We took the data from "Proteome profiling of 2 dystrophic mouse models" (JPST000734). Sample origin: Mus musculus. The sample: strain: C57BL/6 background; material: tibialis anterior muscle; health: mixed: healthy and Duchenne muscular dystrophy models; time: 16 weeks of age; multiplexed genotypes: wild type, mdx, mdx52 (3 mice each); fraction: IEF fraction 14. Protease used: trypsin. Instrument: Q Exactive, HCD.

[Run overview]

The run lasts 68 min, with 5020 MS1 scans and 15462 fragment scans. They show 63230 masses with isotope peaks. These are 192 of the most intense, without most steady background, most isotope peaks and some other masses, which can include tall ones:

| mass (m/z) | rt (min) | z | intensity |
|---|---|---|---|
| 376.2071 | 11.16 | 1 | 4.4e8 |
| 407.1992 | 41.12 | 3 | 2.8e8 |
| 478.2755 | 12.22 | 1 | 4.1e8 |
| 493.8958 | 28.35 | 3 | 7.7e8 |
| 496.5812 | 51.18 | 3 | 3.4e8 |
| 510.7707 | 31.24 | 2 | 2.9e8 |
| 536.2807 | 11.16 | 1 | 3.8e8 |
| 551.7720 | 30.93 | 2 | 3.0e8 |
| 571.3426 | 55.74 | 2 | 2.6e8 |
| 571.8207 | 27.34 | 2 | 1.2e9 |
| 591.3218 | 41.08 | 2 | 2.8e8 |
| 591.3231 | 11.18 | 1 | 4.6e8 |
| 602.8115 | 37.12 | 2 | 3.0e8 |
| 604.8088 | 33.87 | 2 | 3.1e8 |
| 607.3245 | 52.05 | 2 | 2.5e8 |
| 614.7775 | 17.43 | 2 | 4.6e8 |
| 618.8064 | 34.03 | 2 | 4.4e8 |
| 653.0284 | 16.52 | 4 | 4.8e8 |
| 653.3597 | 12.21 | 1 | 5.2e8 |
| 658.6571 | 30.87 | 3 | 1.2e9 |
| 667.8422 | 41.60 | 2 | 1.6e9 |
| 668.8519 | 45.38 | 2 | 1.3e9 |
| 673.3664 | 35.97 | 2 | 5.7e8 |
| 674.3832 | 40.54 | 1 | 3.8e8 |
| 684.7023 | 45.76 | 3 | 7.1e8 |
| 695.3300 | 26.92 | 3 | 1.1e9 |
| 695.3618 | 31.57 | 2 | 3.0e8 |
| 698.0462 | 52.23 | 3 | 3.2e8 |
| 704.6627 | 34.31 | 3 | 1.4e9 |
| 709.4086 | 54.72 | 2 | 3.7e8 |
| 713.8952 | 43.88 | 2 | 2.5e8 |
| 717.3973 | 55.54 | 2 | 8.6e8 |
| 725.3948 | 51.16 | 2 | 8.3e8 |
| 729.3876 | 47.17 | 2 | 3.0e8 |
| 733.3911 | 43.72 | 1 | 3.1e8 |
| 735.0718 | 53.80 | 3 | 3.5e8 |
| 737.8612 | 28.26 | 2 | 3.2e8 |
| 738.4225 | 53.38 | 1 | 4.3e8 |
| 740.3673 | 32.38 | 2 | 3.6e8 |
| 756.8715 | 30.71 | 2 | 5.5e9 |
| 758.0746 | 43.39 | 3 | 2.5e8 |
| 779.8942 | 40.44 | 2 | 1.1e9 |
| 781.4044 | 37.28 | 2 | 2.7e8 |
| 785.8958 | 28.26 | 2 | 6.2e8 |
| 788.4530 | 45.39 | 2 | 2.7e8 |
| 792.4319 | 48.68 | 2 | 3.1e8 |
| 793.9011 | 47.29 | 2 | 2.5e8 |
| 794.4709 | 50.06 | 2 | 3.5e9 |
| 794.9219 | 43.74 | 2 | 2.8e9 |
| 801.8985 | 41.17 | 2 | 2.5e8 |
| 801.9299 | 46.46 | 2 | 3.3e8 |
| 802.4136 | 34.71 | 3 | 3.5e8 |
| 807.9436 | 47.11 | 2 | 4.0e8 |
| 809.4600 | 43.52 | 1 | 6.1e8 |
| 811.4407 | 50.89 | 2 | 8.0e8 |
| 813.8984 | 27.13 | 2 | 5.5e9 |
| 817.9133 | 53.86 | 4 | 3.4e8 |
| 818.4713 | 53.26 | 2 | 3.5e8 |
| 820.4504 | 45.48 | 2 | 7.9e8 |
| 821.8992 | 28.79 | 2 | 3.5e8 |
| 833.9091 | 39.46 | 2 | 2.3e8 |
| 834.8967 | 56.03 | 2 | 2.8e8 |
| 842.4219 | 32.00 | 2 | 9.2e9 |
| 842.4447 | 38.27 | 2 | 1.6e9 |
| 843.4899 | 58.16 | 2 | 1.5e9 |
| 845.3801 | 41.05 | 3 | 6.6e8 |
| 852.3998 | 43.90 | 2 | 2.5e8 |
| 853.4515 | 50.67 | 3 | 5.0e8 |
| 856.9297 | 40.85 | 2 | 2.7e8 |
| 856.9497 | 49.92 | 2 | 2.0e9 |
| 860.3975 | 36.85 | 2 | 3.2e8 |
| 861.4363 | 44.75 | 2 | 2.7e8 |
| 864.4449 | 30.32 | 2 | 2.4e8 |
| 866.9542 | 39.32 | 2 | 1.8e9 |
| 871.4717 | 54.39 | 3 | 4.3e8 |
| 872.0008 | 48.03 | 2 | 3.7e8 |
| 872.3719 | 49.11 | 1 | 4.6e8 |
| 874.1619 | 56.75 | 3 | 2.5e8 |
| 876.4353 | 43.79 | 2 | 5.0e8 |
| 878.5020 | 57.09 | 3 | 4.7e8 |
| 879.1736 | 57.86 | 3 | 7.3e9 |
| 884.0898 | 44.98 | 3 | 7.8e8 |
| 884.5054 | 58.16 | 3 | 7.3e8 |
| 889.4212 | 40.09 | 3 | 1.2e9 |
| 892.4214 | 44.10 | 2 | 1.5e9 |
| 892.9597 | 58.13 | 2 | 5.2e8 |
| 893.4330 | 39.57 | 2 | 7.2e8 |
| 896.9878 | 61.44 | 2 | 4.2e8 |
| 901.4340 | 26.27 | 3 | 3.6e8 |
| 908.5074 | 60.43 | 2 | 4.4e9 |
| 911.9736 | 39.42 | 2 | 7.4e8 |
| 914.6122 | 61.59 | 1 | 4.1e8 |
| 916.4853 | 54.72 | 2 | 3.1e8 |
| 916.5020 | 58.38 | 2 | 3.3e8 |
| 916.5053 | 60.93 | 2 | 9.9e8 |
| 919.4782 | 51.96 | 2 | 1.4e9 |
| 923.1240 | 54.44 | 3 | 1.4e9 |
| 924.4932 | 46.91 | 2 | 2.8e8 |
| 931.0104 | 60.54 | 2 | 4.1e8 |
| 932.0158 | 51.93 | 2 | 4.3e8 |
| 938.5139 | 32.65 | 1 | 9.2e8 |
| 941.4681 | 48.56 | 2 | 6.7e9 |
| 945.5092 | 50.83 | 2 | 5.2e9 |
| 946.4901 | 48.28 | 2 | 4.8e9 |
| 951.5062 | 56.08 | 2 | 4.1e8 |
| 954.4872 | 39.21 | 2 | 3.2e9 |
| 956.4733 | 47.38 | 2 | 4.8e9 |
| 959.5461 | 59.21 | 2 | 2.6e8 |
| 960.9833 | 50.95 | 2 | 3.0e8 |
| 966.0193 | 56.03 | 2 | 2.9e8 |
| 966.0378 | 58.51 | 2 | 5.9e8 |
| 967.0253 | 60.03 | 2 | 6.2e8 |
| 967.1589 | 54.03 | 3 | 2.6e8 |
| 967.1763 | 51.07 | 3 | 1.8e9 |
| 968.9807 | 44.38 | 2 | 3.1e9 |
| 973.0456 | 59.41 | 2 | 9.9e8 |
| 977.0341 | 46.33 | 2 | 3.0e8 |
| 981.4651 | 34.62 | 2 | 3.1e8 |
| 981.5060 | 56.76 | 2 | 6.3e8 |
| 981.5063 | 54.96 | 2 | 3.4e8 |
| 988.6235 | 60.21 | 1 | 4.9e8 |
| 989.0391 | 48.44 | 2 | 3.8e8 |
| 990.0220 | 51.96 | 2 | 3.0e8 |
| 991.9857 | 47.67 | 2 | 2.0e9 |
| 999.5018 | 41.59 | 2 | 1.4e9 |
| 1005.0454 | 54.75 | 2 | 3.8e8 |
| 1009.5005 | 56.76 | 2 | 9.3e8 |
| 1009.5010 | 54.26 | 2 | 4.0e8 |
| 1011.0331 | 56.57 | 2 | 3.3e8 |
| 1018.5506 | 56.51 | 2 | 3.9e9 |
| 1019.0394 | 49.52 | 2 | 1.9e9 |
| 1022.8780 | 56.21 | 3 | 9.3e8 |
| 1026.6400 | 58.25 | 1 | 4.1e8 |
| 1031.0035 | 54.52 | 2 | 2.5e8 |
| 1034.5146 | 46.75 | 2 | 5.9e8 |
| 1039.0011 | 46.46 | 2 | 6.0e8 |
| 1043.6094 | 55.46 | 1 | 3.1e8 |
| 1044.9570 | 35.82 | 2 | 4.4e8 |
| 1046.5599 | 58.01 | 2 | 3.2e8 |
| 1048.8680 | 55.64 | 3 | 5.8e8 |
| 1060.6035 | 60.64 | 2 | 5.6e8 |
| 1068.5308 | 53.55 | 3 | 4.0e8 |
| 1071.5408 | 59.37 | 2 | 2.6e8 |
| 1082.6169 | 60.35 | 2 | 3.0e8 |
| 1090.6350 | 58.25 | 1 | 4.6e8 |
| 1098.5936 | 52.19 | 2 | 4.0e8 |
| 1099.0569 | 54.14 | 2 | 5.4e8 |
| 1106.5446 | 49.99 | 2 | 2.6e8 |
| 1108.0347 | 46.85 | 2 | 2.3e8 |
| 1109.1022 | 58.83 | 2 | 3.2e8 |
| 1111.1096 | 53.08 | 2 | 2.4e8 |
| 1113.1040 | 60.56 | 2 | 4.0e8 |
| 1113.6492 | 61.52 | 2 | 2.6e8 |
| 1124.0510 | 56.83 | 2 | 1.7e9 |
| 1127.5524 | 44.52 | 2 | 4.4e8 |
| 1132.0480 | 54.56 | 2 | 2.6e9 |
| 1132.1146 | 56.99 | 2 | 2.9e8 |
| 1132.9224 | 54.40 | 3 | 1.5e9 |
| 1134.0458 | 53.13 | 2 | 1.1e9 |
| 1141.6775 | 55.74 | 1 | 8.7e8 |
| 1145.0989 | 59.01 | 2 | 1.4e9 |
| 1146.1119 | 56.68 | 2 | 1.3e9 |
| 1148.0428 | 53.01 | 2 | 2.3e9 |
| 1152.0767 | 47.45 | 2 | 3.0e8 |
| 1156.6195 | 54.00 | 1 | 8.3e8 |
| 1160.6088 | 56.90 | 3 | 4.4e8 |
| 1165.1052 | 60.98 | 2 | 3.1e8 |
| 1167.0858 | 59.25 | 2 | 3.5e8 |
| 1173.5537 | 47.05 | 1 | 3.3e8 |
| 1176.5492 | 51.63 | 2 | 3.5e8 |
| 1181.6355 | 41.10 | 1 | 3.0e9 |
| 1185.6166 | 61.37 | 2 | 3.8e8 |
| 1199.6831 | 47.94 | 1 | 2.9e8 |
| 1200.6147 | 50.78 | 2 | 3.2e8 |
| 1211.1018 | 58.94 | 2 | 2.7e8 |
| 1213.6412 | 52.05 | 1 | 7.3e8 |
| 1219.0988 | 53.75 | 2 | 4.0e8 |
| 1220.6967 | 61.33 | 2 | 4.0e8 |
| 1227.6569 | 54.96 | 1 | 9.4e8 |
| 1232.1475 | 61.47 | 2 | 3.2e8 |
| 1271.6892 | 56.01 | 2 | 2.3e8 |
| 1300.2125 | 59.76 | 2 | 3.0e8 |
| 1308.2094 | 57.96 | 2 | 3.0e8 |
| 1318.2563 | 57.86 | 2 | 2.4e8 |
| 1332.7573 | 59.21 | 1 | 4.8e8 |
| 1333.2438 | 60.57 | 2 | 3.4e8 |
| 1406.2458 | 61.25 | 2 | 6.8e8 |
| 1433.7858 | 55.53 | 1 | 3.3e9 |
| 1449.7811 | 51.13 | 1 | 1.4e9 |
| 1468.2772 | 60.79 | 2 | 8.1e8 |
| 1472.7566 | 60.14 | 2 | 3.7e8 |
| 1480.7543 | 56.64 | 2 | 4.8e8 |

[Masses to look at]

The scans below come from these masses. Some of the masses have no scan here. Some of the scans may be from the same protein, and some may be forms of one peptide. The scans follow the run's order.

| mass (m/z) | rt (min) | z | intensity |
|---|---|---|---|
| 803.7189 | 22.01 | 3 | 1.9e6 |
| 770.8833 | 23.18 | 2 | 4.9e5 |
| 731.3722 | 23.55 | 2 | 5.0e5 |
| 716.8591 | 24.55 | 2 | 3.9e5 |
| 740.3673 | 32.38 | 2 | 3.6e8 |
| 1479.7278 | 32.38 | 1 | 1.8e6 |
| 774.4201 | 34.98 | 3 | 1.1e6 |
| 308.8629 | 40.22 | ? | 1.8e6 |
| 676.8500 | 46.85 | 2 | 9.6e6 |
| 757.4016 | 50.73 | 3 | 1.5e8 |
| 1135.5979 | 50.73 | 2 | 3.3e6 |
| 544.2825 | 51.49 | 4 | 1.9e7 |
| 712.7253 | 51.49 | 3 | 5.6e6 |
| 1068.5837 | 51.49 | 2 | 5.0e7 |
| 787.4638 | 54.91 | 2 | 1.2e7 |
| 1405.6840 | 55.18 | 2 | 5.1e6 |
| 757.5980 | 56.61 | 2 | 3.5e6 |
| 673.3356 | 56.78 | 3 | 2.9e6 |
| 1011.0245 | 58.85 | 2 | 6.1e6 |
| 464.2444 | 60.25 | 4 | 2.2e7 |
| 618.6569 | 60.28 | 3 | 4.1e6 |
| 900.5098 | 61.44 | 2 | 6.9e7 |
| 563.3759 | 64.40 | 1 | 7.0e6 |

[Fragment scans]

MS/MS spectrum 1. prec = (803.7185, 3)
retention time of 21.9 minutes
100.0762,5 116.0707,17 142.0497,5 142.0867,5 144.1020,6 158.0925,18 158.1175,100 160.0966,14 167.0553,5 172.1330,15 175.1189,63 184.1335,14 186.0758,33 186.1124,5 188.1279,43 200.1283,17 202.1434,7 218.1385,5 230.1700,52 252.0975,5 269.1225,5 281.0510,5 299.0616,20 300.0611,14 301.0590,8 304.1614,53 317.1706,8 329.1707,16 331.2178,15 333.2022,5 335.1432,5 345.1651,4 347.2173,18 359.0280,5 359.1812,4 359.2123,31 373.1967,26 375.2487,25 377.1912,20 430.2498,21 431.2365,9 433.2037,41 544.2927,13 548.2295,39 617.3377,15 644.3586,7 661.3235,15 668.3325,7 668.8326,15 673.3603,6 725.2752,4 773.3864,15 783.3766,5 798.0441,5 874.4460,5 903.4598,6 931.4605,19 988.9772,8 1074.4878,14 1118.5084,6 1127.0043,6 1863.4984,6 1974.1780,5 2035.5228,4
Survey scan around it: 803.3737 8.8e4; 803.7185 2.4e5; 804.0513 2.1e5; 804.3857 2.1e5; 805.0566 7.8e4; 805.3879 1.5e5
Peptide candidates:
  [TMT6plex]-EANQGTEDTK[TMT6plex]AE[Methyl]DDEER, probability 65%
  [TMT6plex]-EANQGTEDTK[TMT6plex]AED[Methyl]DEER, probability 10%
  [TMT6plex]-EANQGTE[Methyl]DTK[TMT6plex]AEDDEER, probability 5%
Too few site-determining ions to place the modification firmly.
From: Kelch-like protein 40 (Klhl40, Q9D783)
Explained peaks (best match):
100.0762,5[n/a] 116.0707,17[n/a] 142.0497,5[n/a] 142.0867,5[n/a] 144.1020,6[n/a] 158.0925,18[y1-NH3] 158.1175,100[n/a] 160.0966,14[n/a] 167.0553,5[n/a] 172.1330,15[n/a] 175.1189,63[y1] 184.1335,14[n/a] 186.0758,33[n/a] 186.1124,5[n/a] 188.1279,43[n/a] 200.1283,17[n/a] 202.1434,7[n/a] 218.1385,5[n/a] 230.1700,52[whole tag] 252.0975,5[n/a] 269.1225,5[n/a] 281.0510,5[n/a] 299.0616,20[n/a] 300.0611,14[n/a] 301.0590,8[n/a] 304.1614,53[y2] 317.1706,8[n/a] 329.1707,16[n/a] 331.2178,15[a1] 333.2022,5[n/a] 335.1432,5[n/a] 345.1651,4[n/a] 347.2173,18[n/a] 359.0280,5[n/a] 359.1812,4[n/a] 359.2123,31[b1] 373.1967,26[n/a] 375.2487,25[n/a] 377.1912,20[n/a] 430.2498,21[b2] 431.2365,9[n/a] 433.2037,41[y3] 544.2927,13[b3] 548.2295,39[y4] 617.3377,15[n/a] 644.3586,7[n/a] 661.3235,15[n/a] 668.3325,7[y9++] 668.8326,15[n/a] 673.3603,6[n/a] 725.2752,4[n/a] 773.3864,15[n/a] 783.3766,5[n/a] 798.0441,5[precursor-NH3+++] 874.4460,5[n/a] 903.4598,6[n/a] 931.4605,19[b13++] 988.9772,8[b14++] 1074.4878,14[b8] 1118.5084,6[n/a] 1127.0043,6[n/a] 1863.4984,6[n/a] 1974.1780,5[n/a] 2035.5228,4[n/a]

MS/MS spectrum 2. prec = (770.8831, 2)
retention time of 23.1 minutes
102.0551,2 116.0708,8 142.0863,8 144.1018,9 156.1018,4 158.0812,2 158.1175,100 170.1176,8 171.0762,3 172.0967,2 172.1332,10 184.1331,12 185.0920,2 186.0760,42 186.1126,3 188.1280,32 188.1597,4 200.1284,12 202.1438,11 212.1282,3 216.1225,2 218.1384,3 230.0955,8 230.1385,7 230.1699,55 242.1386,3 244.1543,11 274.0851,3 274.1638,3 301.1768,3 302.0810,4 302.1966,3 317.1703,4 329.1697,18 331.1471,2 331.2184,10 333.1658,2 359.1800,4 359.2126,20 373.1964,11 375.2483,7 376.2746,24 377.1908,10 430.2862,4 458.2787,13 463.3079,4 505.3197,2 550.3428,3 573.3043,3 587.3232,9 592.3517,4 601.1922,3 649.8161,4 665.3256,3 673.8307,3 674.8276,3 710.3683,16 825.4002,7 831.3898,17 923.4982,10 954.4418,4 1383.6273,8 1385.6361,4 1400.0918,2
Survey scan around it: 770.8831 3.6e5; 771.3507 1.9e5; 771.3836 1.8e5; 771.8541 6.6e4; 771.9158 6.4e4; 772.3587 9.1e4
Peptide candidates:
  [TMT6plex]-EVEEDC[Carbamidomethyl]SSK[TMT6plex], probability 99%
From: Interferon-induced very large GTPase 1 (Gvin1, Q80SU7)
Explained peaks:
102.0551,2[Imm-E] 116.0708,8[n/a] 142.0863,8[n/a] 144.1018,9[n/a] 156.1018,4[n/a] 158.0812,2[n/a] 158.1175,100[n/a] 170.1176,8[n/a] 171.0762,3[n/a] 172.0967,2[n/a] 172.1332,10[n/a] 184.1331,12[n/a] 185.0920,2[n/a] 186.0760,42[n/a] 186.1126,3[n/a] 188.1280,32[n/a] 188.1597,4[n/a] 200.1284,12[n/a] 202.1438,11[n/a] 212.1282,3[n/a] 216.1225,2[n/a] 218.1384,3[n/a] 230.0955,8[n/a] 230.1385,7[n/a] 230.1699,55[whole tag] 242.1386,3[n/a] 244.1543,11[n/a] 274.0851,3[n/a] 274.1638,3[n/a] 301.1768,3[n/a] 302.0810,4[n/a] 302.1966,3[n/a] 317.1703,4[n/a] 329.1697,18[n/a] 331.1471,2[n/a] 331.2184,10[a1] 333.1658,2[n/a] 359.1800,4[n/a] 359.2126,20[b1] 373.1964,11[n/a] 375.2483,7[n/a] 376.2746,24[y1] 377.1908,10[n/a] 430.2862,4[a2] 458.2787,13[b2] 463.3079,4[y2] 505.3197,2[n/a] 550.3428,3[y3] 573.3043,3[n/a] 587.3232,9[b3] 592.3517,4[n/a] 601.1922,3[n/a] 649.8161,4[n/a] 665.3256,3[n/a] 673.8307,3[n/a] 674.8276,3[n/a] 710.3683,16[y4] 825.4002,7[y5] 831.3898,17[b5] 923.4982,10[n/a] 954.4418,4[y6] 1383.6273,8[n/a] 1385.6361,4[n/a] 1400.0918,2[n/a]

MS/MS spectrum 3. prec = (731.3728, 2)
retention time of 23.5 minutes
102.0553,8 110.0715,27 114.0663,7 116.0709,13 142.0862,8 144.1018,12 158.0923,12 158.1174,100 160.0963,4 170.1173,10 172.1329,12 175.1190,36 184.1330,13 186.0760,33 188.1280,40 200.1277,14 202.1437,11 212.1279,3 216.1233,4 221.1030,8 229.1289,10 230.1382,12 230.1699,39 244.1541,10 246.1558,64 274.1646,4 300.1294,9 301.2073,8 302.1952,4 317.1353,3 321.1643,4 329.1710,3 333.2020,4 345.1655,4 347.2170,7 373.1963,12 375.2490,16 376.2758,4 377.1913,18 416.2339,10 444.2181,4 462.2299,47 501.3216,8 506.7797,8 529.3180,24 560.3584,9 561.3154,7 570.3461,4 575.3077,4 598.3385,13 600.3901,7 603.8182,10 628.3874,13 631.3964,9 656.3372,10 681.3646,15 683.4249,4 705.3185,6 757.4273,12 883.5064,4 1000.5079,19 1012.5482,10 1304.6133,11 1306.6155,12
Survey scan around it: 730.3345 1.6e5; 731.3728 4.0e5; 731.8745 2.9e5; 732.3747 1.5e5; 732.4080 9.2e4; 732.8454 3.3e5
Peptide candidates:
  [TMT6plex]-AK[Succinyl]VEQDSEAR, probability 90%
From: Serine beta-lactamase-like protein LACTB, mitochondrial (Lactb, Q9EP89)
Explained peaks:
102.0553,8[Imm-E] 110.0715,27[n/a] 114.0663,7[n/a] 116.0709,13[n/a] 142.0862,8[n/a] 144.1018,12[n/a] 158.0923,12[y1-NH3] 158.1174,100[n/a] 160.0963,4[n/a] 170.1173,10[n/a] 172.1329,12[n/a] 175.1190,36[y1] 184.1330,13[n/a] 186.0760,33[n/a] 188.1280,40[n/a] 200.1277,14[n/a] 202.1437,11[n/a] 212.1279,3[n/a] 216.1233,4[n/a] 221.1030,8[n/a] 229.1289,10[y2-NH3] 230.1382,12[n/a] 230.1699,39[whole tag] 244.1541,10[n/a] 246.1558,64[y2] 274.1646,4[n/a] 300.1294,9[n/a] 301.2073,8[b1] 302.1952,4[n/a] 317.1353,3[n/a] 321.1643,4[n/a] 329.1710,3[n/a] 333.2020,4[n/a] 345.1655,4[n/a] 347.2170,7[n/a] 373.1963,12[n/a] 375.2490,16[n/a] 376.2758,4[n/a] 377.1913,18[n/a] 416.2339,10[n/a] 444.2181,4[y4-H2O] 462.2299,47[y4] 501.3216,8[a2] 506.7797,8[n/a] 529.3180,24[b2] 560.3584,9[n/a] 561.3154,7[n/a] 570.3461,4[n/a] 575.3077,4[n/a] 598.3385,13[n/a] 600.3901,7[a3] 603.8182,10[n/a] 628.3874,13[b3] 631.3964,9[n/a] 656.3372,10[n/a] 681.3646,15[n/a] 683.4249,4[n/a] 705.3185,6[y6] 757.4273,12[b4] 883.5064,4[n/a] 1000.5079,19[b6] 1012.5482,10[n/a] 1304.6133,11[n/a] 1306.6155,12[n/a]

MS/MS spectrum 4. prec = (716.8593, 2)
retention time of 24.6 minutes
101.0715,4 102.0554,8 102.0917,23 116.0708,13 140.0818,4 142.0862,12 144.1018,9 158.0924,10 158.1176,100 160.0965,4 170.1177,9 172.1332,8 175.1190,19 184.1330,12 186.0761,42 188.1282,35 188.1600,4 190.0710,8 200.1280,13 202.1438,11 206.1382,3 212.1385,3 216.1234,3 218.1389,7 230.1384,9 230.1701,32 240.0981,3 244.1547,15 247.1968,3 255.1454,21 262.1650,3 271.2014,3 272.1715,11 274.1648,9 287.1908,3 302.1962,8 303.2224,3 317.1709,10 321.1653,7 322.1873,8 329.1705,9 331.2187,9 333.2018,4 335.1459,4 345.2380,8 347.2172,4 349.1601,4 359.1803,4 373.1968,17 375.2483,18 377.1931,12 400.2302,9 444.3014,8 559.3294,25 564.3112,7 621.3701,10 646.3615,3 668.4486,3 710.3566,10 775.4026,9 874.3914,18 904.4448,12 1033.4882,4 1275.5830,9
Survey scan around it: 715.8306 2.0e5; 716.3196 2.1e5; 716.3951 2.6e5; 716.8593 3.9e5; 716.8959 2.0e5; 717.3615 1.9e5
Peptide candidates:
  [TMT6plex]-TLDSEEEQPR, probability 99%
From: HIRA-interacting protein 3 (Hirip3, Q8BLH7)
Explained peaks:
101.0715,4[Imm-Q] 102.0554,8[Imm-E] 102.0917,23[n/a] 116.0708,13[n/a] 140.0818,4[n/a] 142.0862,12[n/a] 144.1018,9[n/a] 158.0924,10[y1-NH3] 158.1176,100[n/a] 160.0965,4[n/a] 170.1177,9[n/a] 172.1332,8[n/a] 175.1190,19[y1] 184.1330,12[n/a] 186.0761,42[n/a] 188.1282,35[n/a] 188.1600,4[n/a] 190.0710,8[n/a] 200.1280,13[n/a] 202.1438,11[n/a] 206.1382,3[n/a] 212.1385,3[n/a] 216.1234,3[n/a] 218.1389,7[n/a] 230.1384,9[n/a] 230.1701,32[whole tag] 240.0981,3[n/a] 244.1547,15[n/a] 247.1968,3[n/a] 255.1454,21[y2-NH3] 262.1650,3[n/a] 271.2014,3[n/a] 272.1715,11[y2] 274.1648,9[n/a] 287.1908,3[n/a] 302.1962,8[n/a] 303.2224,3[a1] 317.1709,10[n/a] 321.1653,7[n/a] 322.1873,8[n/a] 329.1705,9[n/a] 331.2187,9[b1] 333.2018,4[n/a] 335.1459,4[n/a] 345.2380,8[n/a] 347.2172,4[n/a] 349.1601,4[n/a] 359.1803,4[n/a] 373.1968,17[n/a] 375.2483,18[n/a] 377.1931,12[n/a] 400.2302,9[y3] 444.3014,8[b2] 559.3294,25[b3] 564.3112,7[n/a] 621.3701,10[n/a] 646.3615,3[b4] 668.4486,3[n/a] 710.3566,10[n/a] 775.4026,9[b5] 874.3914,18[y7] 904.4448,12[b6] 1033.4882,4[b7] 1275.5830,9[n/a]

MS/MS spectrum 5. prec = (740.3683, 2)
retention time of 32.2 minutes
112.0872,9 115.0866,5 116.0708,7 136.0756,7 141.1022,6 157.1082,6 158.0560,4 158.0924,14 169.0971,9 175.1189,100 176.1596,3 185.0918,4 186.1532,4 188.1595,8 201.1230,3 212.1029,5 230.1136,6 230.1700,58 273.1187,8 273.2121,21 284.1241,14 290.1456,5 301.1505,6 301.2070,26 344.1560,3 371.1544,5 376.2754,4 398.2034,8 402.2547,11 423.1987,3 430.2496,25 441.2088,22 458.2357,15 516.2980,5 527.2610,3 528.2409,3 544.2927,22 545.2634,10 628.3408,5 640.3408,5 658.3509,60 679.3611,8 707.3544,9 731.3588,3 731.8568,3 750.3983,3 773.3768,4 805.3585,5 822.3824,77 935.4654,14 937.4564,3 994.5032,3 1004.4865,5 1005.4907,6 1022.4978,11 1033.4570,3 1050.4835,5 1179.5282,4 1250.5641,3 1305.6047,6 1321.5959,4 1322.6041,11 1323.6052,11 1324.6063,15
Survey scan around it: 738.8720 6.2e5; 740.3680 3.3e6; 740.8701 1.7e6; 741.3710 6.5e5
Peptide candidates:
  [TMT6plex]-AENYDISPADR, probability 99%
From: Ubiquitin-like modifier-activating enzyme 1 (Uba1, Q02053)
Explained peaks:
112.0872,9[Imm-R-NH3] 115.0866,5[n/a] 116.0708,7[n/a] 136.0756,7[Imm-Y] 141.1022,6[int. PA-CO] 157.1082,6[y1-H2O] 158.0560,4[n/a] 158.0924,14[y1-NH3] 169.0971,9[int. PA] 175.1189,100[y1] 176.1596,3[n/a] 185.0918,4[int. SP] 186.1532,4[n/a] 188.1595,8[n/a] 201.1230,3[int. IS] 212.1029,5[n/a] 230.1136,6[n/a] 230.1700,58[whole tag] 273.1187,8[y2-NH3] 273.2121,21[a1] 284.1241,14[int. PAD] 290.1456,5[y2] 301.1505,6[n/a] 301.2070,26[b1] 344.1560,3[y3-NH3] 371.1544,5[int. SPAD] 376.2754,4[n/a] 398.2034,8[n/a] 402.2547,11[a2] 423.1987,3[n/a] 430.2496,25[b2] 441.2088,22[y4-NH3] 458.2357,15[y4] 516.2980,5[a3] 527.2610,3[b3-NH3] 528.2409,3[y5-NH3] 544.2927,22[b3] 545.2634,10[y5] 628.3408,5[n/a] 640.3408,5[y6-H2O] 658.3509,60[y6] 679.3611,8[a4] 707.3544,9[b4] 731.3588,3[precursor-H2O++] 731.8568,3[precursor-NH3++] 750.3983,3[n/a] 773.3768,4[y7] 805.3585,5[b5-NH3] 822.3824,77[b5] 935.4654,14[b6] 937.4564,3[n/a] 994.5032,3[a7] 1004.4865,5[b7-H2O] 1005.4907,6[b7-H2O 13C] 1022.4978,11[b7] 1033.4570,3[y9-NH3] 1050.4835,5[y9] 1179.5282,4[y10] 1250.5641,3[n/a] 1305.6047,6[b10] 1321.5959,4[n/a] 1322.6041,11[n/a] 1323.6052,11[n/a] 1324.6063,15[n/a]

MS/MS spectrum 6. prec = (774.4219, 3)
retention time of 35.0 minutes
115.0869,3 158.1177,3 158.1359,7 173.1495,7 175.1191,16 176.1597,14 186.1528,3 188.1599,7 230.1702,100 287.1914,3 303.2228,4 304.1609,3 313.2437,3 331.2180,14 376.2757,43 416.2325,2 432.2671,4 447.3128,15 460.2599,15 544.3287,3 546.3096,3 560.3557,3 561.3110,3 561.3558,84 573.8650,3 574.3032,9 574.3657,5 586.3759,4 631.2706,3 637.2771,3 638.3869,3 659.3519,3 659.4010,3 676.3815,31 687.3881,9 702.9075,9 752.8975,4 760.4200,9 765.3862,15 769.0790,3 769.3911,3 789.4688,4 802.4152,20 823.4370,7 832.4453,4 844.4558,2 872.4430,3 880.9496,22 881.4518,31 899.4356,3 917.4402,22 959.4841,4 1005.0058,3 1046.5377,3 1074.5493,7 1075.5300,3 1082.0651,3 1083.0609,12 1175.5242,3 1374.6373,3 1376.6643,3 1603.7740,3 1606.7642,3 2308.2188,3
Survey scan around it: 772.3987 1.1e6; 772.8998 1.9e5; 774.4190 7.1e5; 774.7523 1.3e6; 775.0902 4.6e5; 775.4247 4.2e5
Peptide candidates:
  [TMT6plex]-TENLDDEEK[TMT6plex]LN[Deamidated]NAK[TMT6plex], probability 99%
From: Plastin-2 (Lcp1, Q61233)
Explained peaks:
115.0869,3[n/a] 158.1177,3[n/a] 158.1359,7[n/a] 173.1495,7[n/a] 175.1191,16[n/a] 176.1597,14[n/a] 186.1528,3[n/a] 188.1599,7[n/a] 230.1702,100[whole tag] 287.1914,3[n/a] 303.2228,4[a1] 304.1609,3[n/a] 313.2437,3[n/a] 331.2180,14[b1] 376.2757,43[y1] 416.2325,2[n/a] 432.2671,4[a2] 447.3128,15[y2] 460.2599,15[b2] 544.3287,3[y3-NH3] 546.3096,3[a3] 560.3557,3[n/a] 561.3110,3[n/a] 561.3558,84[y3] 573.8650,3[y6++] 574.3032,9[b3] 574.3657,5[y6++ 13C] 586.3759,4[int. K[TMT6plex]LN[Deamidated]] 631.2706,3[n/a] 637.2771,3[n/a] 638.3869,3[y7++] 659.3519,3[y4-NH3] 659.4010,3[n/a] 676.3815,31[y4] 687.3881,9[b4] 702.9075,9[y8++] 752.8975,4[n/a] 760.4200,9[y9++] 765.3862,15[n/a] 769.0790,3[n/a] 769.3911,3[n/a] 789.4688,4[y5] 802.4152,20[b5] 823.4370,7[b10++] 832.4453,4[n/a] 844.4558,2[n/a] 872.4430,3[b11-NH3++] 880.9496,22[b11++] 881.4518,31[b11++ 13C] 899.4356,3[b6-H2O] 917.4402,22[b6] 959.4841,4[n/a] 1005.0058,3[n/a] 1046.5377,3[n/a] 1074.5493,7[n/a] 1075.5300,3[n/a] 1082.0651,3[n/a] 1083.0609,12[n/a] 1175.5242,3[b8] 1374.6373,3[n/a] 1376.6643,3[n/a] 1603.7740,3[n/a] 1606.7642,3[n/a] 2308.2188,3[n/a]

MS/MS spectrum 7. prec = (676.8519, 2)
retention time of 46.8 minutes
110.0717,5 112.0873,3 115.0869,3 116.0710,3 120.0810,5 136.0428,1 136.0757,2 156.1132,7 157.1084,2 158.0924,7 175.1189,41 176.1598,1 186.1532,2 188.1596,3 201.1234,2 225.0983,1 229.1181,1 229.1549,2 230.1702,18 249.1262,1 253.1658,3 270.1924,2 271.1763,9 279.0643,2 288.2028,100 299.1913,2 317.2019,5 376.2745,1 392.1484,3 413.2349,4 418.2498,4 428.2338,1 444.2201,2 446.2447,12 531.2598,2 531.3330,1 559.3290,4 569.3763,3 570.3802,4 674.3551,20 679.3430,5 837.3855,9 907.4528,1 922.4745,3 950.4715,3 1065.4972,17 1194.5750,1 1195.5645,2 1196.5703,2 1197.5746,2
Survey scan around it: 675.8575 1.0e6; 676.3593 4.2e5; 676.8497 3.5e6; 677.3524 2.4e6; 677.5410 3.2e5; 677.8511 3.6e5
Peptide candidates:
  [TMT6plex]-SELDM[Dioxidation]LDIR, probability 90%
From: Annexin A6 (Anxa6, P14824)
Explained peaks:
110.0717,5[n/a] 112.0873,3[Imm-R-NH3] 115.0869,3[n/a] 116.0710,3[n/a] 120.0810,5[n/a] 136.0428,1[n/a] 136.0757,2[n/a] 156.1132,7[n/a] 157.1084,2[y1-H2O] 158.0924,7[y1-NH3] 175.1189,41[y1] 176.1598,1[n/a] 186.1532,2[n/a] 188.1596,3[n/a] 201.1234,2[int. LD-CO] 225.0983,1[n/a] 229.1181,1[int. LD] 229.1549,2[n/a] 230.1702,18[whole tag] 249.1262,1[n/a] 253.1658,3[n/a] 270.1924,2[y2-H2O] 271.1763,9[y2-NH3] 279.0643,2[int. DM[Dioxidation]] 288.2028,100[y2] 299.1913,2[n/a] 317.2019,5[b1] 376.2745,1[n/a] 392.1484,3[int. LDM[Dioxidation]] 413.2349,4[n/a] 418.2498,4[a2] 428.2338,1[b2-H2O] 444.2201,2[n/a] 446.2447,12[b2] 531.2598,2[n/a] 531.3330,1[a3] 559.3290,4[b3] 569.3763,3[n/a] 570.3802,4[n/a] 674.3551,20[b4] 679.3430,5[y5] 837.3855,9[b5] 907.4528,1[y7] 922.4745,3[a6] 950.4715,3[b6] 1065.4972,17[b7] 1194.5750,1[n/a] 1195.5645,2[n/a] 1196.5703,2[n/a] 1197.5746,2[n/a]

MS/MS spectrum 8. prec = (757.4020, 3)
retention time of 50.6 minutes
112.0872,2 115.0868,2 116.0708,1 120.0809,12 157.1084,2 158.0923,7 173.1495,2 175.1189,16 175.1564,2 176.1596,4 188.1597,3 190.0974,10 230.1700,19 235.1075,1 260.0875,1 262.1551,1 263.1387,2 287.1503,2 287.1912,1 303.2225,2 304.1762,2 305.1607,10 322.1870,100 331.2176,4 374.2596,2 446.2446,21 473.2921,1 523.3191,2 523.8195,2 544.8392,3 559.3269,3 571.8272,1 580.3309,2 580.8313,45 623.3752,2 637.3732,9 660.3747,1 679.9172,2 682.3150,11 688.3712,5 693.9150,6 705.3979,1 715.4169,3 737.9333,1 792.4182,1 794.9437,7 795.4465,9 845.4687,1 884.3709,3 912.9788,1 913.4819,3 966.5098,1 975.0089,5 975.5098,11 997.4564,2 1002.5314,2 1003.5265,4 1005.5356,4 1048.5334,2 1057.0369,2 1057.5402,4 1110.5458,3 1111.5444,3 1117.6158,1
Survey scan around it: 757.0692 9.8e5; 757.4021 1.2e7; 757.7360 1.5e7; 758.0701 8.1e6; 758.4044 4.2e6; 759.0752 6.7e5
Peptide candidates:
  [TMT6plex]-TDLEK[TMT6plex]DIISDTSGDFR, probability 99%
From: Annexin A2 (Anxa2, P07356)
Explained peaks:
112.0872,2[Imm-R-NH3] 115.0868,2[n/a] 116.0708,1[n/a] 120.0809,12[Imm-F] 157.1084,2[y1-H2O] 158.0923,7[y1-NH3] 173.1495,2[n/a] 175.1189,16[y1] 175.1564,2[n/a] 176.1596,4[n/a] 188.1597,3[n/a] 190.0974,10[n/a] 230.1700,19[whole tag] 235.1075,1[n/a] 260.0875,1[int. SGD] 262.1551,1[n/a] 263.1387,2[n/a] 287.1503,2[n/a] 287.1912,1[n/a] 303.2225,2[a1] 304.1762,2[y2-H2O] 305.1607,10[y2-NH3] 322.1870,100[y2] 331.2176,4[b1] 374.2596,2[n/a] 446.2446,21[b2] 473.2921,1[int. K[TMT6plex]D] 523.3191,2[b5++] 523.8195,2[b5++ 13C] 544.8392,3[n/a] 559.3269,3[b3] 571.8272,1[b6-H2O++] 580.3309,2[n/a] 580.8313,45[b6++] 623.3752,2[n/a] 637.3732,9[b7++] 660.3747,1[a4] 679.9172,2[n/a] 682.3150,11[y6] 688.3712,5[b4] 693.9150,6[b8++] 705.3979,1[n/a] 715.4169,3[int. DLEK[TMT6plex]] 737.9333,1[n/a] 792.4182,1[n/a] 794.9437,7[b10++] 795.4465,9[b10++ 13C] 845.4687,1[b11++] 884.3709,3[y8] 912.9788,1[y14++] 913.4819,3[n/a] 966.5098,1[n/a] 975.0089,5[b14++] 975.5098,11[b14++ 13C] 997.4564,2[y9] 1002.5314,2[n/a] 1003.5265,4[n/a] 1005.5356,4[n/a] 1048.5334,2[b15++] 1057.0369,2[n/a] 1057.5402,4[n/a] 1110.5458,3[y10] 1111.5444,3[y10 13C] 1117.6158,1[n/a]

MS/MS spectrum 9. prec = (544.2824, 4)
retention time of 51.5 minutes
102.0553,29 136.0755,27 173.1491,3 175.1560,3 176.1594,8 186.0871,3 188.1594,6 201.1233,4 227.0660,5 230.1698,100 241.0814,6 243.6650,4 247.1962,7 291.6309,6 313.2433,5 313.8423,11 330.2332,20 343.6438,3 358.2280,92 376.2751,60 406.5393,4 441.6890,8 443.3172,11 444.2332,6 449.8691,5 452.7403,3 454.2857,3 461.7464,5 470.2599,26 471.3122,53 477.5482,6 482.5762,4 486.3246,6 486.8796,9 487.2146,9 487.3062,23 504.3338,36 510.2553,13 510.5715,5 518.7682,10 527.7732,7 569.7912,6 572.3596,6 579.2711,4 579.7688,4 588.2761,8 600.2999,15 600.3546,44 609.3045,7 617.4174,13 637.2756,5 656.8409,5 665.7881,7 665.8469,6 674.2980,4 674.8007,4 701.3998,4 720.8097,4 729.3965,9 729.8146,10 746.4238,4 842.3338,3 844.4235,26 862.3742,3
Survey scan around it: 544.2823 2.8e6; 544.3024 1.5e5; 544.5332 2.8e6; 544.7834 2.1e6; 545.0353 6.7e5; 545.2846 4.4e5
Peptide candidates:
  [TMT6plex]-QLEEDLYDGQVLQK[TMT6plex] and a calcium ion in place of two protons (+37.947 Da), position not fixed by the fragments, probability 90%
From: Beta-parvin (Parvb, Q9ES46)
Explained peaks:
102.0553,29[Imm-E] 136.0755,27[Imm-Y] 173.1491,3[n/a] 175.1560,3[n/a] 176.1594,8[n/a] 186.0871,3[int. GQ] 188.1594,6[n/a] 201.1233,4[n/a] 227.0660,5[n/a] 230.1698,100[whole tag] 241.0814,6[n/a] 243.6650,4[n/a] 247.1962,7[n/a] 291.6309,6[n/a] 313.2433,5[n/a] 313.8423,11[n/a] 330.2332,20[a1] 343.6438,3[n/a] 358.2280,92[b1] 376.2751,60[y1] 406.5393,4[n/a] 441.6890,8[n/a] 443.3172,11[a2] 444.2332,6[n/a] 449.8691,5[n/a] 452.7403,3[n/a] 454.2857,3[b2-NH3] 461.7464,5[n/a] 470.2599,26[n/a] 471.3122,53[b2] 477.5482,6[n/a] 482.5762,4[n/a] 486.3246,6[y2-H2O] 486.8796,9[n/a] 487.2146,9[n/a] 487.3062,23[y2-NH3] 504.3338,36[y2] 510.2553,13[n/a] 510.5715,5[n/a] 518.7682,10[y7-H2O++] 527.7732,7[y7++] 569.7912,6[n/a] 572.3596,6[a3] 579.2711,4[n/a] 579.7688,4[n/a] 588.2761,8[n/a] 600.2999,15[y8-H2O++] 600.3546,44[b3] 609.3045,7[y8++] 617.4174,13[y3] 637.2756,5[n/a] 656.8409,5[y9-H2O++] 665.7881,7[n/a] 665.8469,6[y9++] 674.2980,4[n/a] 674.8007,4[n/a] 701.3998,4[a4] 720.8097,4[n/a] 729.3965,9[b4] 729.8146,10[n/a] 746.4238,4[n/a] 842.3338,3[n/a] 844.4235,26[b5] 862.3742,3[n/a]

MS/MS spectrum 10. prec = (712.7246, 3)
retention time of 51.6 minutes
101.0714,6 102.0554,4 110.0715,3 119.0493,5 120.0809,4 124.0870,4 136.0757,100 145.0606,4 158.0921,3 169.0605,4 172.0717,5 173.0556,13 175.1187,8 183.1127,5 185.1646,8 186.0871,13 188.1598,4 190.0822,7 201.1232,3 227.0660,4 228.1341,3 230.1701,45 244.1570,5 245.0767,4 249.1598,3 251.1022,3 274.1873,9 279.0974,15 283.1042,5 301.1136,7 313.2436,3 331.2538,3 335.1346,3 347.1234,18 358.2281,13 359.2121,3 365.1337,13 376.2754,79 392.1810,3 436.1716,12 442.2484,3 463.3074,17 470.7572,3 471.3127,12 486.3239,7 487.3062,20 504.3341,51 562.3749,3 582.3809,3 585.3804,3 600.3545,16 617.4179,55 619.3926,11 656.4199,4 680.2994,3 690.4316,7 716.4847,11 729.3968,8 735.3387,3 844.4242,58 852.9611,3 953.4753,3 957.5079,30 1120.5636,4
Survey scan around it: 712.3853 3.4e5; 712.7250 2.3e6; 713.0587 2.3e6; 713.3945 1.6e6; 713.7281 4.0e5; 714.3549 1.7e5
Against scan 9, the neutral mass is about 37.95 Da lighter. The peaks in common include that scan's b1, b2, b3, b4, b5, y1, y2 and y3.
Peptide candidates:
  [TMT6plex]-QLEEDLYDGQVLQK[TMT6plex], probability 99%
From: Beta-parvin (Parvb, Q9ES46)
Explained peaks:
101.0714,6[Imm-Q] 102.0554,4[Imm-E] 110.0715,3[n/a] 119.0493,5[n/a] 120.0809,4[n/a] 124.0870,4[n/a] 136.0757,100[Imm-Y] 145.0606,4[int. DG-CO] 158.0921,3[int. GQ-CO] 169.0605,4[n/a] 172.0717,5[n/a] 173.0556,13[int. DG] 175.1187,8[n/a] 183.1127,5[n/a] 185.1646,8[n/a] 186.0871,13[int. GQ] 188.1598,4[n/a] 190.0822,7[n/a] 201.1232,3[n/a] 227.0660,4[int. ED-H2O] 228.1341,3[int. QV] 230.1701,45[whole tag] 244.1570,5[y2-NH3++] 245.0767,4[int. ED] 249.1598,3[n/a] 251.1022,3[int. YD-CO] 274.1873,9[n/a] 279.0974,15[int. YD] 283.1042,5[n/a] 301.1136,7[int. DGQ] 313.2436,3[n/a] 331.2538,3[n/a] 335.1346,3[n/a] 347.1234,18[n/a] 358.2281,13[b1] 359.2121,3[n/a] 365.1337,13[n/a] 376.2754,79[y1] 392.1810,3[int. DLY] 436.1716,12[n/a] 442.2484,3[n/a] 463.3074,17[n/a] 470.7572,3[n/a] 471.3127,12[b2] 486.3239,7[y2-H2O] 487.3062,20[y2-NH3] 504.3341,51[y2] 562.3749,3[n/a] 582.3809,3[n/a] 585.3804,3[n/a] 600.3545,16[b3] 617.4179,55[y3] 619.3926,11[n/a] 656.4199,4[n/a] 680.2994,3[n/a] 690.4316,7[n/a] 716.4847,11[y4] 729.3968,8[b4] 735.3387,3[n/a] 844.4242,58[b5] 852.9611,3[n/a] 953.4753,3[n/a] 957.5079,30[b6] 1120.5636,4[b7]

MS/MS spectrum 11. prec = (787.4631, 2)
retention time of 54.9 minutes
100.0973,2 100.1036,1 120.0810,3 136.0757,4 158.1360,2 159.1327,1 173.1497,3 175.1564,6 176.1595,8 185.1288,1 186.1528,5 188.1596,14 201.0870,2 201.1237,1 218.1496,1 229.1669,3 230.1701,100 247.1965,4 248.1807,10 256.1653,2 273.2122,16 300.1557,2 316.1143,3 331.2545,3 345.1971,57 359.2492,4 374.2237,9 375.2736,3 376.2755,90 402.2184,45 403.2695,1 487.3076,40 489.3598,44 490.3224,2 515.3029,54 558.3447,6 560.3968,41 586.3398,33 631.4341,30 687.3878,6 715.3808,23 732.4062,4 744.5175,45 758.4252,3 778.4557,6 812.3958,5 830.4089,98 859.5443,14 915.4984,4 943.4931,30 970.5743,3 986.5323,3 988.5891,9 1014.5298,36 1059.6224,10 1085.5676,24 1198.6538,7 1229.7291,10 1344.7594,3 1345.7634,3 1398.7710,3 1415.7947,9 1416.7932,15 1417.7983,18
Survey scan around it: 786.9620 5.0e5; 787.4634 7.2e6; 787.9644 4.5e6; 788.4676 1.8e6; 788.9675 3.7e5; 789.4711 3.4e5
Peptide candidates:
  [TMT6plex]-DGLAEDLAALK[TMT6plex], probability 99%
From: Peripherin (Prph, P15331)
Explained peaks:
100.0973,2[n/a] 100.1036,1[n/a] 120.0810,3[n/a] 136.0757,4[n/a] 158.1360,2[n/a] 159.1327,1[n/a] 173.1497,3[n/a] 175.1564,6[n/a] 176.1595,8[n/a] 185.1288,1[int. LA] 186.1528,5[n/a] 188.1596,14[n/a] 201.0870,2[int. AE] 201.1237,1[n/a] 218.1496,1[n/a] 229.1669,3[n/a] 230.1701,100[whole tag] 247.1965,4[n/a] 248.1807,10[n/a] 256.1653,2[int. LAA] 273.2122,16[n/a] 300.1557,2[int. DLA] 316.1143,3[int. AED] 331.2545,3[n/a] 345.1971,57[b1] 359.2492,4[y1-NH3] 374.2237,9[a2] 375.2736,3[n/a] 376.2755,90[y1] 402.2184,45[b2] 403.2695,1[n/a] 487.3076,40[a3] 489.3598,44[y2] 490.3224,2[n/a] 515.3029,54[b3] 558.3447,6[a4] 560.3968,41[y3] 586.3398,33[b4] 631.4341,30[y4] 687.3878,6[a5] 715.3808,23[b5] 732.4062,4[n/a] 744.5175,45[y5] 758.4252,3[n/a] 778.4557,6[precursor-H2O++] 812.3958,5[b6-H2O] 830.4089,98[b6] 859.5443,14[y6] 915.4984,4[a7] 943.4931,30[b7] 970.5743,3[y7-H2O] 986.5323,3[a8] 988.5891,9[y7] 1014.5298,36[b8] 1059.6224,10[y8] 1085.5676,24[b9] 1198.6538,7[b10] 1229.7291,10[y10] 1344.7594,3[n/a] 1345.7634,3[n/a] 1398.7710,3[n/a] 1415.7947,9[n/a] 1416.7932,15[n/a] 1417.7983,18[n/a]

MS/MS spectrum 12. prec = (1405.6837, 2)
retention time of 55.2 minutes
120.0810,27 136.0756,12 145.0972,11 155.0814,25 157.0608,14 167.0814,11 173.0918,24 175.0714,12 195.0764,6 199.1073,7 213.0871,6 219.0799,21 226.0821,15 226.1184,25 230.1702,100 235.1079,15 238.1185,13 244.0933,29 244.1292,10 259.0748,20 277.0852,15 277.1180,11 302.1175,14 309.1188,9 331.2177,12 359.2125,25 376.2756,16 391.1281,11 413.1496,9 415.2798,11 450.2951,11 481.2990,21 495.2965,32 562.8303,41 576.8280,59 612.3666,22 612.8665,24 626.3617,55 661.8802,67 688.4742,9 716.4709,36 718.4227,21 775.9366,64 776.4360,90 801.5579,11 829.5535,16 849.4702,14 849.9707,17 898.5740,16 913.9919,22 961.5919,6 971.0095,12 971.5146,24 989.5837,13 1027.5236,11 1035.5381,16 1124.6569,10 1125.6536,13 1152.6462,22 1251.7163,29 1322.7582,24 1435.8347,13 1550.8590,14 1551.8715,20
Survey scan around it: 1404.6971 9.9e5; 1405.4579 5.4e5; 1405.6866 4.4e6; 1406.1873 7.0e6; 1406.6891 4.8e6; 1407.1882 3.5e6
Peptide candidates:
  [TMT6plex]-EK[TMT6plex]LC[Carbamidomethyl]YVALDFENEM[Oxidation]ATAASSS, probability 99%
From: Actin, alpha skeletal muscle (Acta1, P68134) (or a close relative)
Explained peaks:
120.0810,27[Imm-F] 136.0756,12[Imm-Y] 145.0972,11[n/a] 155.0814,25[n/a] 157.0608,14[n/a] 167.0814,11[n/a] 173.0918,24[n/a] 175.0714,12[y2-H2O] 195.0764,6[n/a] 199.1073,7[n/a] 213.0871,6[n/a] 219.0799,21[n/a] 226.0821,15[n/a] 226.1184,25[int. ATA-H2O] 230.1702,100[whole tag] 235.1079,15[n/a] 238.1185,13[n/a] 244.0933,29[n/a] 244.1292,10[int. ATA] 259.0748,20[n/a] 277.0852,15[n/a] 277.1180,11[n/a] 302.1175,14[n/a] 309.1188,9[n/a] 331.2177,12[a1] 359.2125,25[b1] 376.2756,16[n/a] 391.1281,11[int. NEM[Oxidation]] 413.1496,9[n/a] 415.2798,11[n/a] 450.2951,11[n/a] 481.2990,21[n/a] 495.2965,32[n/a] 562.8303,41[n/a] 576.8280,59[n/a] 612.3666,22[n/a] 612.8665,24[n/a] 626.3617,55[n/a] 661.8802,67[n/a] 688.4742,9[a2] 716.4709,36[b2] 718.4227,21[n/a] 775.9366,64[n/a] 776.4360,90[n/a] 801.5579,11[a3] 829.5535,16[b3] 849.4702,14[b10++] 849.9707,17[b10++ 13C] 898.5740,16[n/a] 913.9919,22[b11++] 961.5919,6[a4] 971.0095,12[b12++] 971.5146,24[b12++ 13C] 989.5837,13[b4] 1027.5236,11[n/a] 1035.5381,16[b13++] 1124.6569,10[a5] 1125.6536,13[a5 13C] 1152.6462,22[b5] 1251.7163,29[b6] 1322.7582,24[b7] 1435.8347,13[b8] 1550.8590,14[b9] 1551.8715,20[b9 13C]

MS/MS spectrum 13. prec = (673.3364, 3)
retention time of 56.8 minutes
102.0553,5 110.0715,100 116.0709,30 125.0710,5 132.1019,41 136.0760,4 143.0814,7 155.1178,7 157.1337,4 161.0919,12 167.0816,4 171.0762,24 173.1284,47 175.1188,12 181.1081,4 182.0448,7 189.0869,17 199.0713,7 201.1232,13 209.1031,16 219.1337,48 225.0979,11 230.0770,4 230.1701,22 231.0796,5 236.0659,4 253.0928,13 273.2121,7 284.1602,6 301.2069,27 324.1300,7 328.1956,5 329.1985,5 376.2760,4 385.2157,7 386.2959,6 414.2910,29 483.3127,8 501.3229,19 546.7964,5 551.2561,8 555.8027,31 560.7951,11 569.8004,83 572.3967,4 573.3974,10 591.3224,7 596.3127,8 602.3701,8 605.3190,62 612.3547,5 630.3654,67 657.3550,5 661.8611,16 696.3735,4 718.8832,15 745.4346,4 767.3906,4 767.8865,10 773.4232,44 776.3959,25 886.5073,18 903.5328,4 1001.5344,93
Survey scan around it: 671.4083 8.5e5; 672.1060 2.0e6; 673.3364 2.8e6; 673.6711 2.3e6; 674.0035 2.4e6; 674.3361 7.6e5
Peptide candidates: unassigned

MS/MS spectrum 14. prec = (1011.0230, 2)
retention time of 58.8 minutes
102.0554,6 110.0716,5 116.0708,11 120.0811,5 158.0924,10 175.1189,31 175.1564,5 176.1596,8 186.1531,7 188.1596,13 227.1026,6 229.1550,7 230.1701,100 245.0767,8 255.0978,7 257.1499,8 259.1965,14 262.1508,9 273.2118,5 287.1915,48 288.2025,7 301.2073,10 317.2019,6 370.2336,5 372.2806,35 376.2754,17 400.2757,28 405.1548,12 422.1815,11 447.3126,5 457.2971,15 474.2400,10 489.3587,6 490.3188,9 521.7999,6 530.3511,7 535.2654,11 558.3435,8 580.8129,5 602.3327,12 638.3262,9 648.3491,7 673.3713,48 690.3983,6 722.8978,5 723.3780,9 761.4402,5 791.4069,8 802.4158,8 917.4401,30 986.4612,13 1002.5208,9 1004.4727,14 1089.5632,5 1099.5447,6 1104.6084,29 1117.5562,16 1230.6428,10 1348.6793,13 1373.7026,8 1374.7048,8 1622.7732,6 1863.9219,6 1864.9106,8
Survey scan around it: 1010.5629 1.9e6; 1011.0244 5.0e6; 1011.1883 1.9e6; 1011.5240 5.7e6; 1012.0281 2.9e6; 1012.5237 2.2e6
Peptide candidates:
  [TMT6plex]-GLGTDEDSLIE[Methyl]IIC[Carbamidomethyl]SR, probability 90%
From: Annexin A2 (Anxa2, P07356)
Explained peaks:
102.0554,6[Imm-E] 110.0716,5[n/a] 116.0708,11[n/a] 120.0811,5[n/a] 158.0924,10[y1-NH3] 175.1189,31[y1] 175.1564,5[n/a] 176.1596,8[n/a] 186.1531,7[n/a] 188.1596,13[n/a] 227.1026,6[n/a] 229.1550,7[int. IE[Methyl]-CO] 230.1701,100[whole tag] 245.0767,8[int. DE] 255.0978,7[n/a] 257.1499,8[int. IE[Methyl]] 259.1965,14[a1] 262.1508,9[y2] 273.2118,5[n/a] 287.1915,48[b1] 288.2025,7[n/a] 301.2073,10[n/a] 317.2019,6[n/a] 370.2336,5[int. LIE[Methyl]] 372.2806,35[a2] 376.2754,17[n/a] 400.2757,28[b2] 405.1548,12[y3-NH3] 422.1815,11[y3] 447.3126,5[n/a] 457.2971,15[b3] 474.2400,10[int. IIC[Carbamidomethyl]S] 489.3587,6[n/a] 490.3188,9[n/a] 521.7999,6[n/a] 530.3511,7[a4] 535.2654,11[y4] 558.3435,8[b4] 580.8129,5[n/a] 602.3327,12[n/a] 638.3262,9[n/a] 648.3491,7[y5] 673.3713,48[b5] 690.3983,6[n/a] 722.8978,5[n/a] 723.3780,9[n/a] 761.4402,5[n/a] 791.4069,8[y6] 802.4158,8[b6] 917.4401,30[b7] 986.4612,13[b8-H2O] 1002.5208,9[n/a] 1004.4727,14[b8] 1089.5632,5[a9] 1099.5447,6[b9-H2O] 1104.6084,29[y9] 1117.5562,16[b9] 1230.6428,10[b10] 1348.6793,13[y11] 1373.7026,8[b11] 1374.7048,8[b11 13C] 1622.7732,6[n/a] 1863.9219,6[n/a] 1864.9106,8[n/a]

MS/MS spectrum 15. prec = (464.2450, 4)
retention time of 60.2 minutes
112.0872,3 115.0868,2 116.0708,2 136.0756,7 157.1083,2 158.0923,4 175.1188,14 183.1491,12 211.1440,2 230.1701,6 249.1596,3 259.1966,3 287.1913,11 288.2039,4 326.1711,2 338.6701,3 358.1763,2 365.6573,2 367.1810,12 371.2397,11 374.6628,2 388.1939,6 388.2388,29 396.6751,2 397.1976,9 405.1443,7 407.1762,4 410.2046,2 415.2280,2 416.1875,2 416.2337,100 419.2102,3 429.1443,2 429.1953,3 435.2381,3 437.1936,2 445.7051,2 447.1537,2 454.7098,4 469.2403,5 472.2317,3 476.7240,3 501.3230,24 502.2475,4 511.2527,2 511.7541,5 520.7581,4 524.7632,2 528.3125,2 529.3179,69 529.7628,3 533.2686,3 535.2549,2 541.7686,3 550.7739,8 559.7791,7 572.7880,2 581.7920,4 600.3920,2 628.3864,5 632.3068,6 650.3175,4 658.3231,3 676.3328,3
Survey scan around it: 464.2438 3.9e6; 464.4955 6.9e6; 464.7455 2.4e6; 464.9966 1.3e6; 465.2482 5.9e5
Peptide candidates:
  [TMT6plex]-GELVPLDTVLDM[Oxidation]LR and a calcium ion in place of two protons (+37.947 Da), position not fixed by the fragments, probability 90%
From: Adenylate kinase isoenzyme 1 (Ak1, Q9R0Y5)
Explained peaks:
112.0872,3[Imm-R-NH3] 115.0868,2[n/a] 116.0708,2[n/a] 136.0756,7[n/a] 157.1083,2[y1-H2O] 158.0923,4[y1-NH3] 175.1188,14[y1] 183.1491,12[int. PL-CO] 211.1440,2[int. PL] 230.1701,6[whole tag] 249.1596,3[n/a] 259.1966,3[a1] 287.1913,11[b1] 288.2039,4[y2] 326.1711,2[int. PLD] 338.6701,3[n/a] 358.1763,2[n/a] 365.6573,2[n/a] 367.1810,12[n/a] 371.2397,11[y3-CH4SO] 374.6628,2[n/a] 388.1939,6[n/a] 388.2388,29[a2] 396.6751,2[n/a] 397.1976,9[n/a] 405.1443,7[n/a] 407.1762,4[n/a] 410.2046,2[n/a] 415.2280,2[n/a] 416.1875,2[n/a] 416.2337,100[b2] 419.2102,3[n/a] 429.1443,2[n/a] 429.1953,3[n/a] 435.2381,3[y3] 437.1936,2[n/a] 445.7051,2[n/a] 447.1537,2[n/a] 454.7098,4[n/a] 469.2403,5[n/a] 472.2317,3[n/a] 476.7240,3[n/a] 501.3230,24[a3] 502.2475,4[n/a] 511.2527,2[n/a] 511.7541,5[n/a] 520.7581,4[n/a] 524.7632,2[n/a] 528.3125,2[n/a] 529.3179,69[b3] 529.7628,3[n/a] 533.2686,3[n/a] 535.2549,2[n/a] 541.7686,3[n/a] 550.7739,8[n/a] 559.7791,7[n/a] 572.7880,2[n/a] 581.7920,4[n/a] 600.3920,2[a4] 628.3864,5[b4] 632.3068,6[n/a] 650.3175,4[n/a] 658.3231,3[n/a] 676.3328,3[n/a]

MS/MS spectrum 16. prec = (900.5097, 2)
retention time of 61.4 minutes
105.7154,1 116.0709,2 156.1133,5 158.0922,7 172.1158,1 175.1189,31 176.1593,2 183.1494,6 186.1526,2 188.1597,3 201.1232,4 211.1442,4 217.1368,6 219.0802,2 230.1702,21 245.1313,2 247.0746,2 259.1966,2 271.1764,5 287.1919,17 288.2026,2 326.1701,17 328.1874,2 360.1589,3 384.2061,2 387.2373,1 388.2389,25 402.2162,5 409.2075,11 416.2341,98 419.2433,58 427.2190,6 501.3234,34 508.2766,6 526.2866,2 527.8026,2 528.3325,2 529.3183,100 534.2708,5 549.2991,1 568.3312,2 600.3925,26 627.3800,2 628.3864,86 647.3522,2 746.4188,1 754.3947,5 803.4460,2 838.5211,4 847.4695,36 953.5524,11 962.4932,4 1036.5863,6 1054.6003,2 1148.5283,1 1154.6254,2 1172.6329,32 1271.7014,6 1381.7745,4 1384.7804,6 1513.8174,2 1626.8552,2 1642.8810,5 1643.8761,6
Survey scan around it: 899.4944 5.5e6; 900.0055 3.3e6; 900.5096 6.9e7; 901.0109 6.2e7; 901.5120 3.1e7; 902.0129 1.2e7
Compared with scan 15, this peptide measures about 53.95 Da lighter. Recurring here: scan 15's b1, b2, b3, b4, y1 and y2.
Peptide candidates:
  [TMT6plex]-GELVPLDTVLDMLR, probability 99%
From: Adenylate kinase isoenzyme 1 (Ak1, Q9R0Y5)
Explained peaks:
105.7154,1[n/a] 116.0709,2[n/a] 156.1133,5[n/a] 158.0922,7[y1-NH3] 172.1158,1[n/a] 175.1189,31[y1] 176.1593,2[n/a] 183.1494,6[int. PL-CO] 186.1526,2[n/a] 188.1597,3[n/a] 201.1232,4[int. TV] 211.1442,4[int. PL] 217.1368,6[int. ML-CO] 219.0802,2[int. DM-CO] 230.1702,21[whole tag] 245.1313,2[int. ML] 247.0746,2[int. DM] 259.1966,2[a1] 271.1764,5[y2-NH3] 287.1919,17[b1] 288.2026,2[y2] 326.1701,17[int. PLD] 328.1874,2[int. VLD] 360.1589,3[int. LDM] 384.2061,2[n/a] 387.2373,1[n/a] 388.2389,25[a2] 402.2162,5[y3-NH3] 409.2075,11[n/a] 416.2341,98[b2] 419.2433,58[y3] 427.2190,6[int. PLDT] 501.3234,34[a3] 508.2766,6[n/a] 526.2866,2[int. PLDTV] 527.8026,2[n/a] 528.3325,2[n/a] 529.3183,100[b3] 534.2708,5[y4] 549.2991,1[n/a] 568.3312,2[n/a] 600.3925,26[a4] 627.3800,2[n/a] 628.3864,86[b4] 647.3522,2[y5] 746.4188,1[y6] 754.3947,5[n/a] 803.4460,2[n/a] 838.5211,4[b6] 847.4695,36[y7] 953.5524,11[b7] 962.4932,4[y8] 1036.5863,6[b8-H2O] 1054.6003,2[b8] 1148.5283,1[n/a] 1154.6254,2[y10-H2O] 1172.6329,32[y10] 1271.7014,6[y11] 1381.7745,4[b11] 1384.7804,6[y12] 1513.8174,2[y13] 1626.8552,2[n/a] 1642.8810,5[n/a] 1643.8761,6[n/a]

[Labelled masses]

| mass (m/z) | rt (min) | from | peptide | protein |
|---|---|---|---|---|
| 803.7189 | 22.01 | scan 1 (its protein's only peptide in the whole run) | [TMT6plex]-EANQGTEDTK[TMT6plex]AE[Methyl]DDEER (site uncertain) | Klhl40 (rests on one peptide) |
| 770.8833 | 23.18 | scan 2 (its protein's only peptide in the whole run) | [TMT6plex]-EVEEDC[Carbamidomethyl]SSK[TMT6plex] | Gvin1 (rests on one peptide) |
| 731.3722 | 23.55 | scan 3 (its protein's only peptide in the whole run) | [TMT6plex]-AK[Succinyl]VEQDSEAR | Lactb (rests on one peptide) |
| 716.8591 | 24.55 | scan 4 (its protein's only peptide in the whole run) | [TMT6plex]-TLDSEEEQPR | Hirip3 (rests on one peptide) |
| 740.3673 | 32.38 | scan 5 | [TMT6plex]-AENYDISPADR | Uba1 |
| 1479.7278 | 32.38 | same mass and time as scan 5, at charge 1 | [TMT6plex]-AENYDISPADR | Uba1 |
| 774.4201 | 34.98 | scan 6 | [TMT6plex]-TENLDDEEK[TMT6plex]LN[Deamidated]NAK[TMT6plex] | Lcp1 |
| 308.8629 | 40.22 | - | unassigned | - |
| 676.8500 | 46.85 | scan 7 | [TMT6plex]-SELDM[Dioxidation]LDIR | Anxa6 |
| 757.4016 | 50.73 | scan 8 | [TMT6plex]-TDLEK[TMT6plex]DIISDTSGDFR | Anxa2 |
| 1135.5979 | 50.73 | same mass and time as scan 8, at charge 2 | [TMT6plex]-TDLEK[TMT6plex]DIISDTSGDFR | Anxa2 |
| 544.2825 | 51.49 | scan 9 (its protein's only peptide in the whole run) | [TMT6plex]-QLEEDLYDGQVLQK[TMT6plex] with a calcium ion in place of two protons (+37.947 Da); the site is not settled | Parvb (rests on one peptide) |
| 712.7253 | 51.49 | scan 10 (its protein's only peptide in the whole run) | [TMT6plex]-QLEEDLYDGQVLQK[TMT6plex] | Parvb (rests on one peptide) |
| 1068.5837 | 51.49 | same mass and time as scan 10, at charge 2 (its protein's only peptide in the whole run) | [TMT6plex]-QLEEDLYDGQVLQK[TMT6plex] | Parvb (rests on one peptide) |
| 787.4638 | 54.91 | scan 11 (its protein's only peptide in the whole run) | [TMT6plex]-DGLAEDLAALK[TMT6plex] | Prph (rests on one peptide) |
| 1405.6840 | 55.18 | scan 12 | [TMT6plex]-EK[TMT6plex]LC[Carbamidomethyl]YVALDFENEM[Oxidation]ATAASSS | Acta1 (or a close relative) |
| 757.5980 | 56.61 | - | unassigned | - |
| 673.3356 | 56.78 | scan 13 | unassigned | - |
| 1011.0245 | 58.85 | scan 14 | [TMT6plex]-GLGTDEDSLIE[Methyl]IIC[Carbamidomethyl]SR | Anxa2 |
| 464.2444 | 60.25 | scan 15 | [TMT6plex]-GELVPLDTVLDM[Oxidation]LR with a calcium ion in place of two protons (+37.947 Da); the site is not settled | Ak1 |
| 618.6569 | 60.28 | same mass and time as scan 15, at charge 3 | [TMT6plex]-GELVPLDTVLDM[Oxidation]LR and a calcium ion in place of two protons (+37.947 Da), position not fixed by the fragments | Ak1 |
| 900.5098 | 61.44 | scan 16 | [TMT6plex]-GELVPLDTVLDMLR | Ak1 |
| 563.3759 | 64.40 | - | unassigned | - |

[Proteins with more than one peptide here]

- Scans 8 and 14: 2 peptides of Annexin A2 (Anxa2, P07356). These scans cover residues 120-135 and 153-168 of its 339 residues.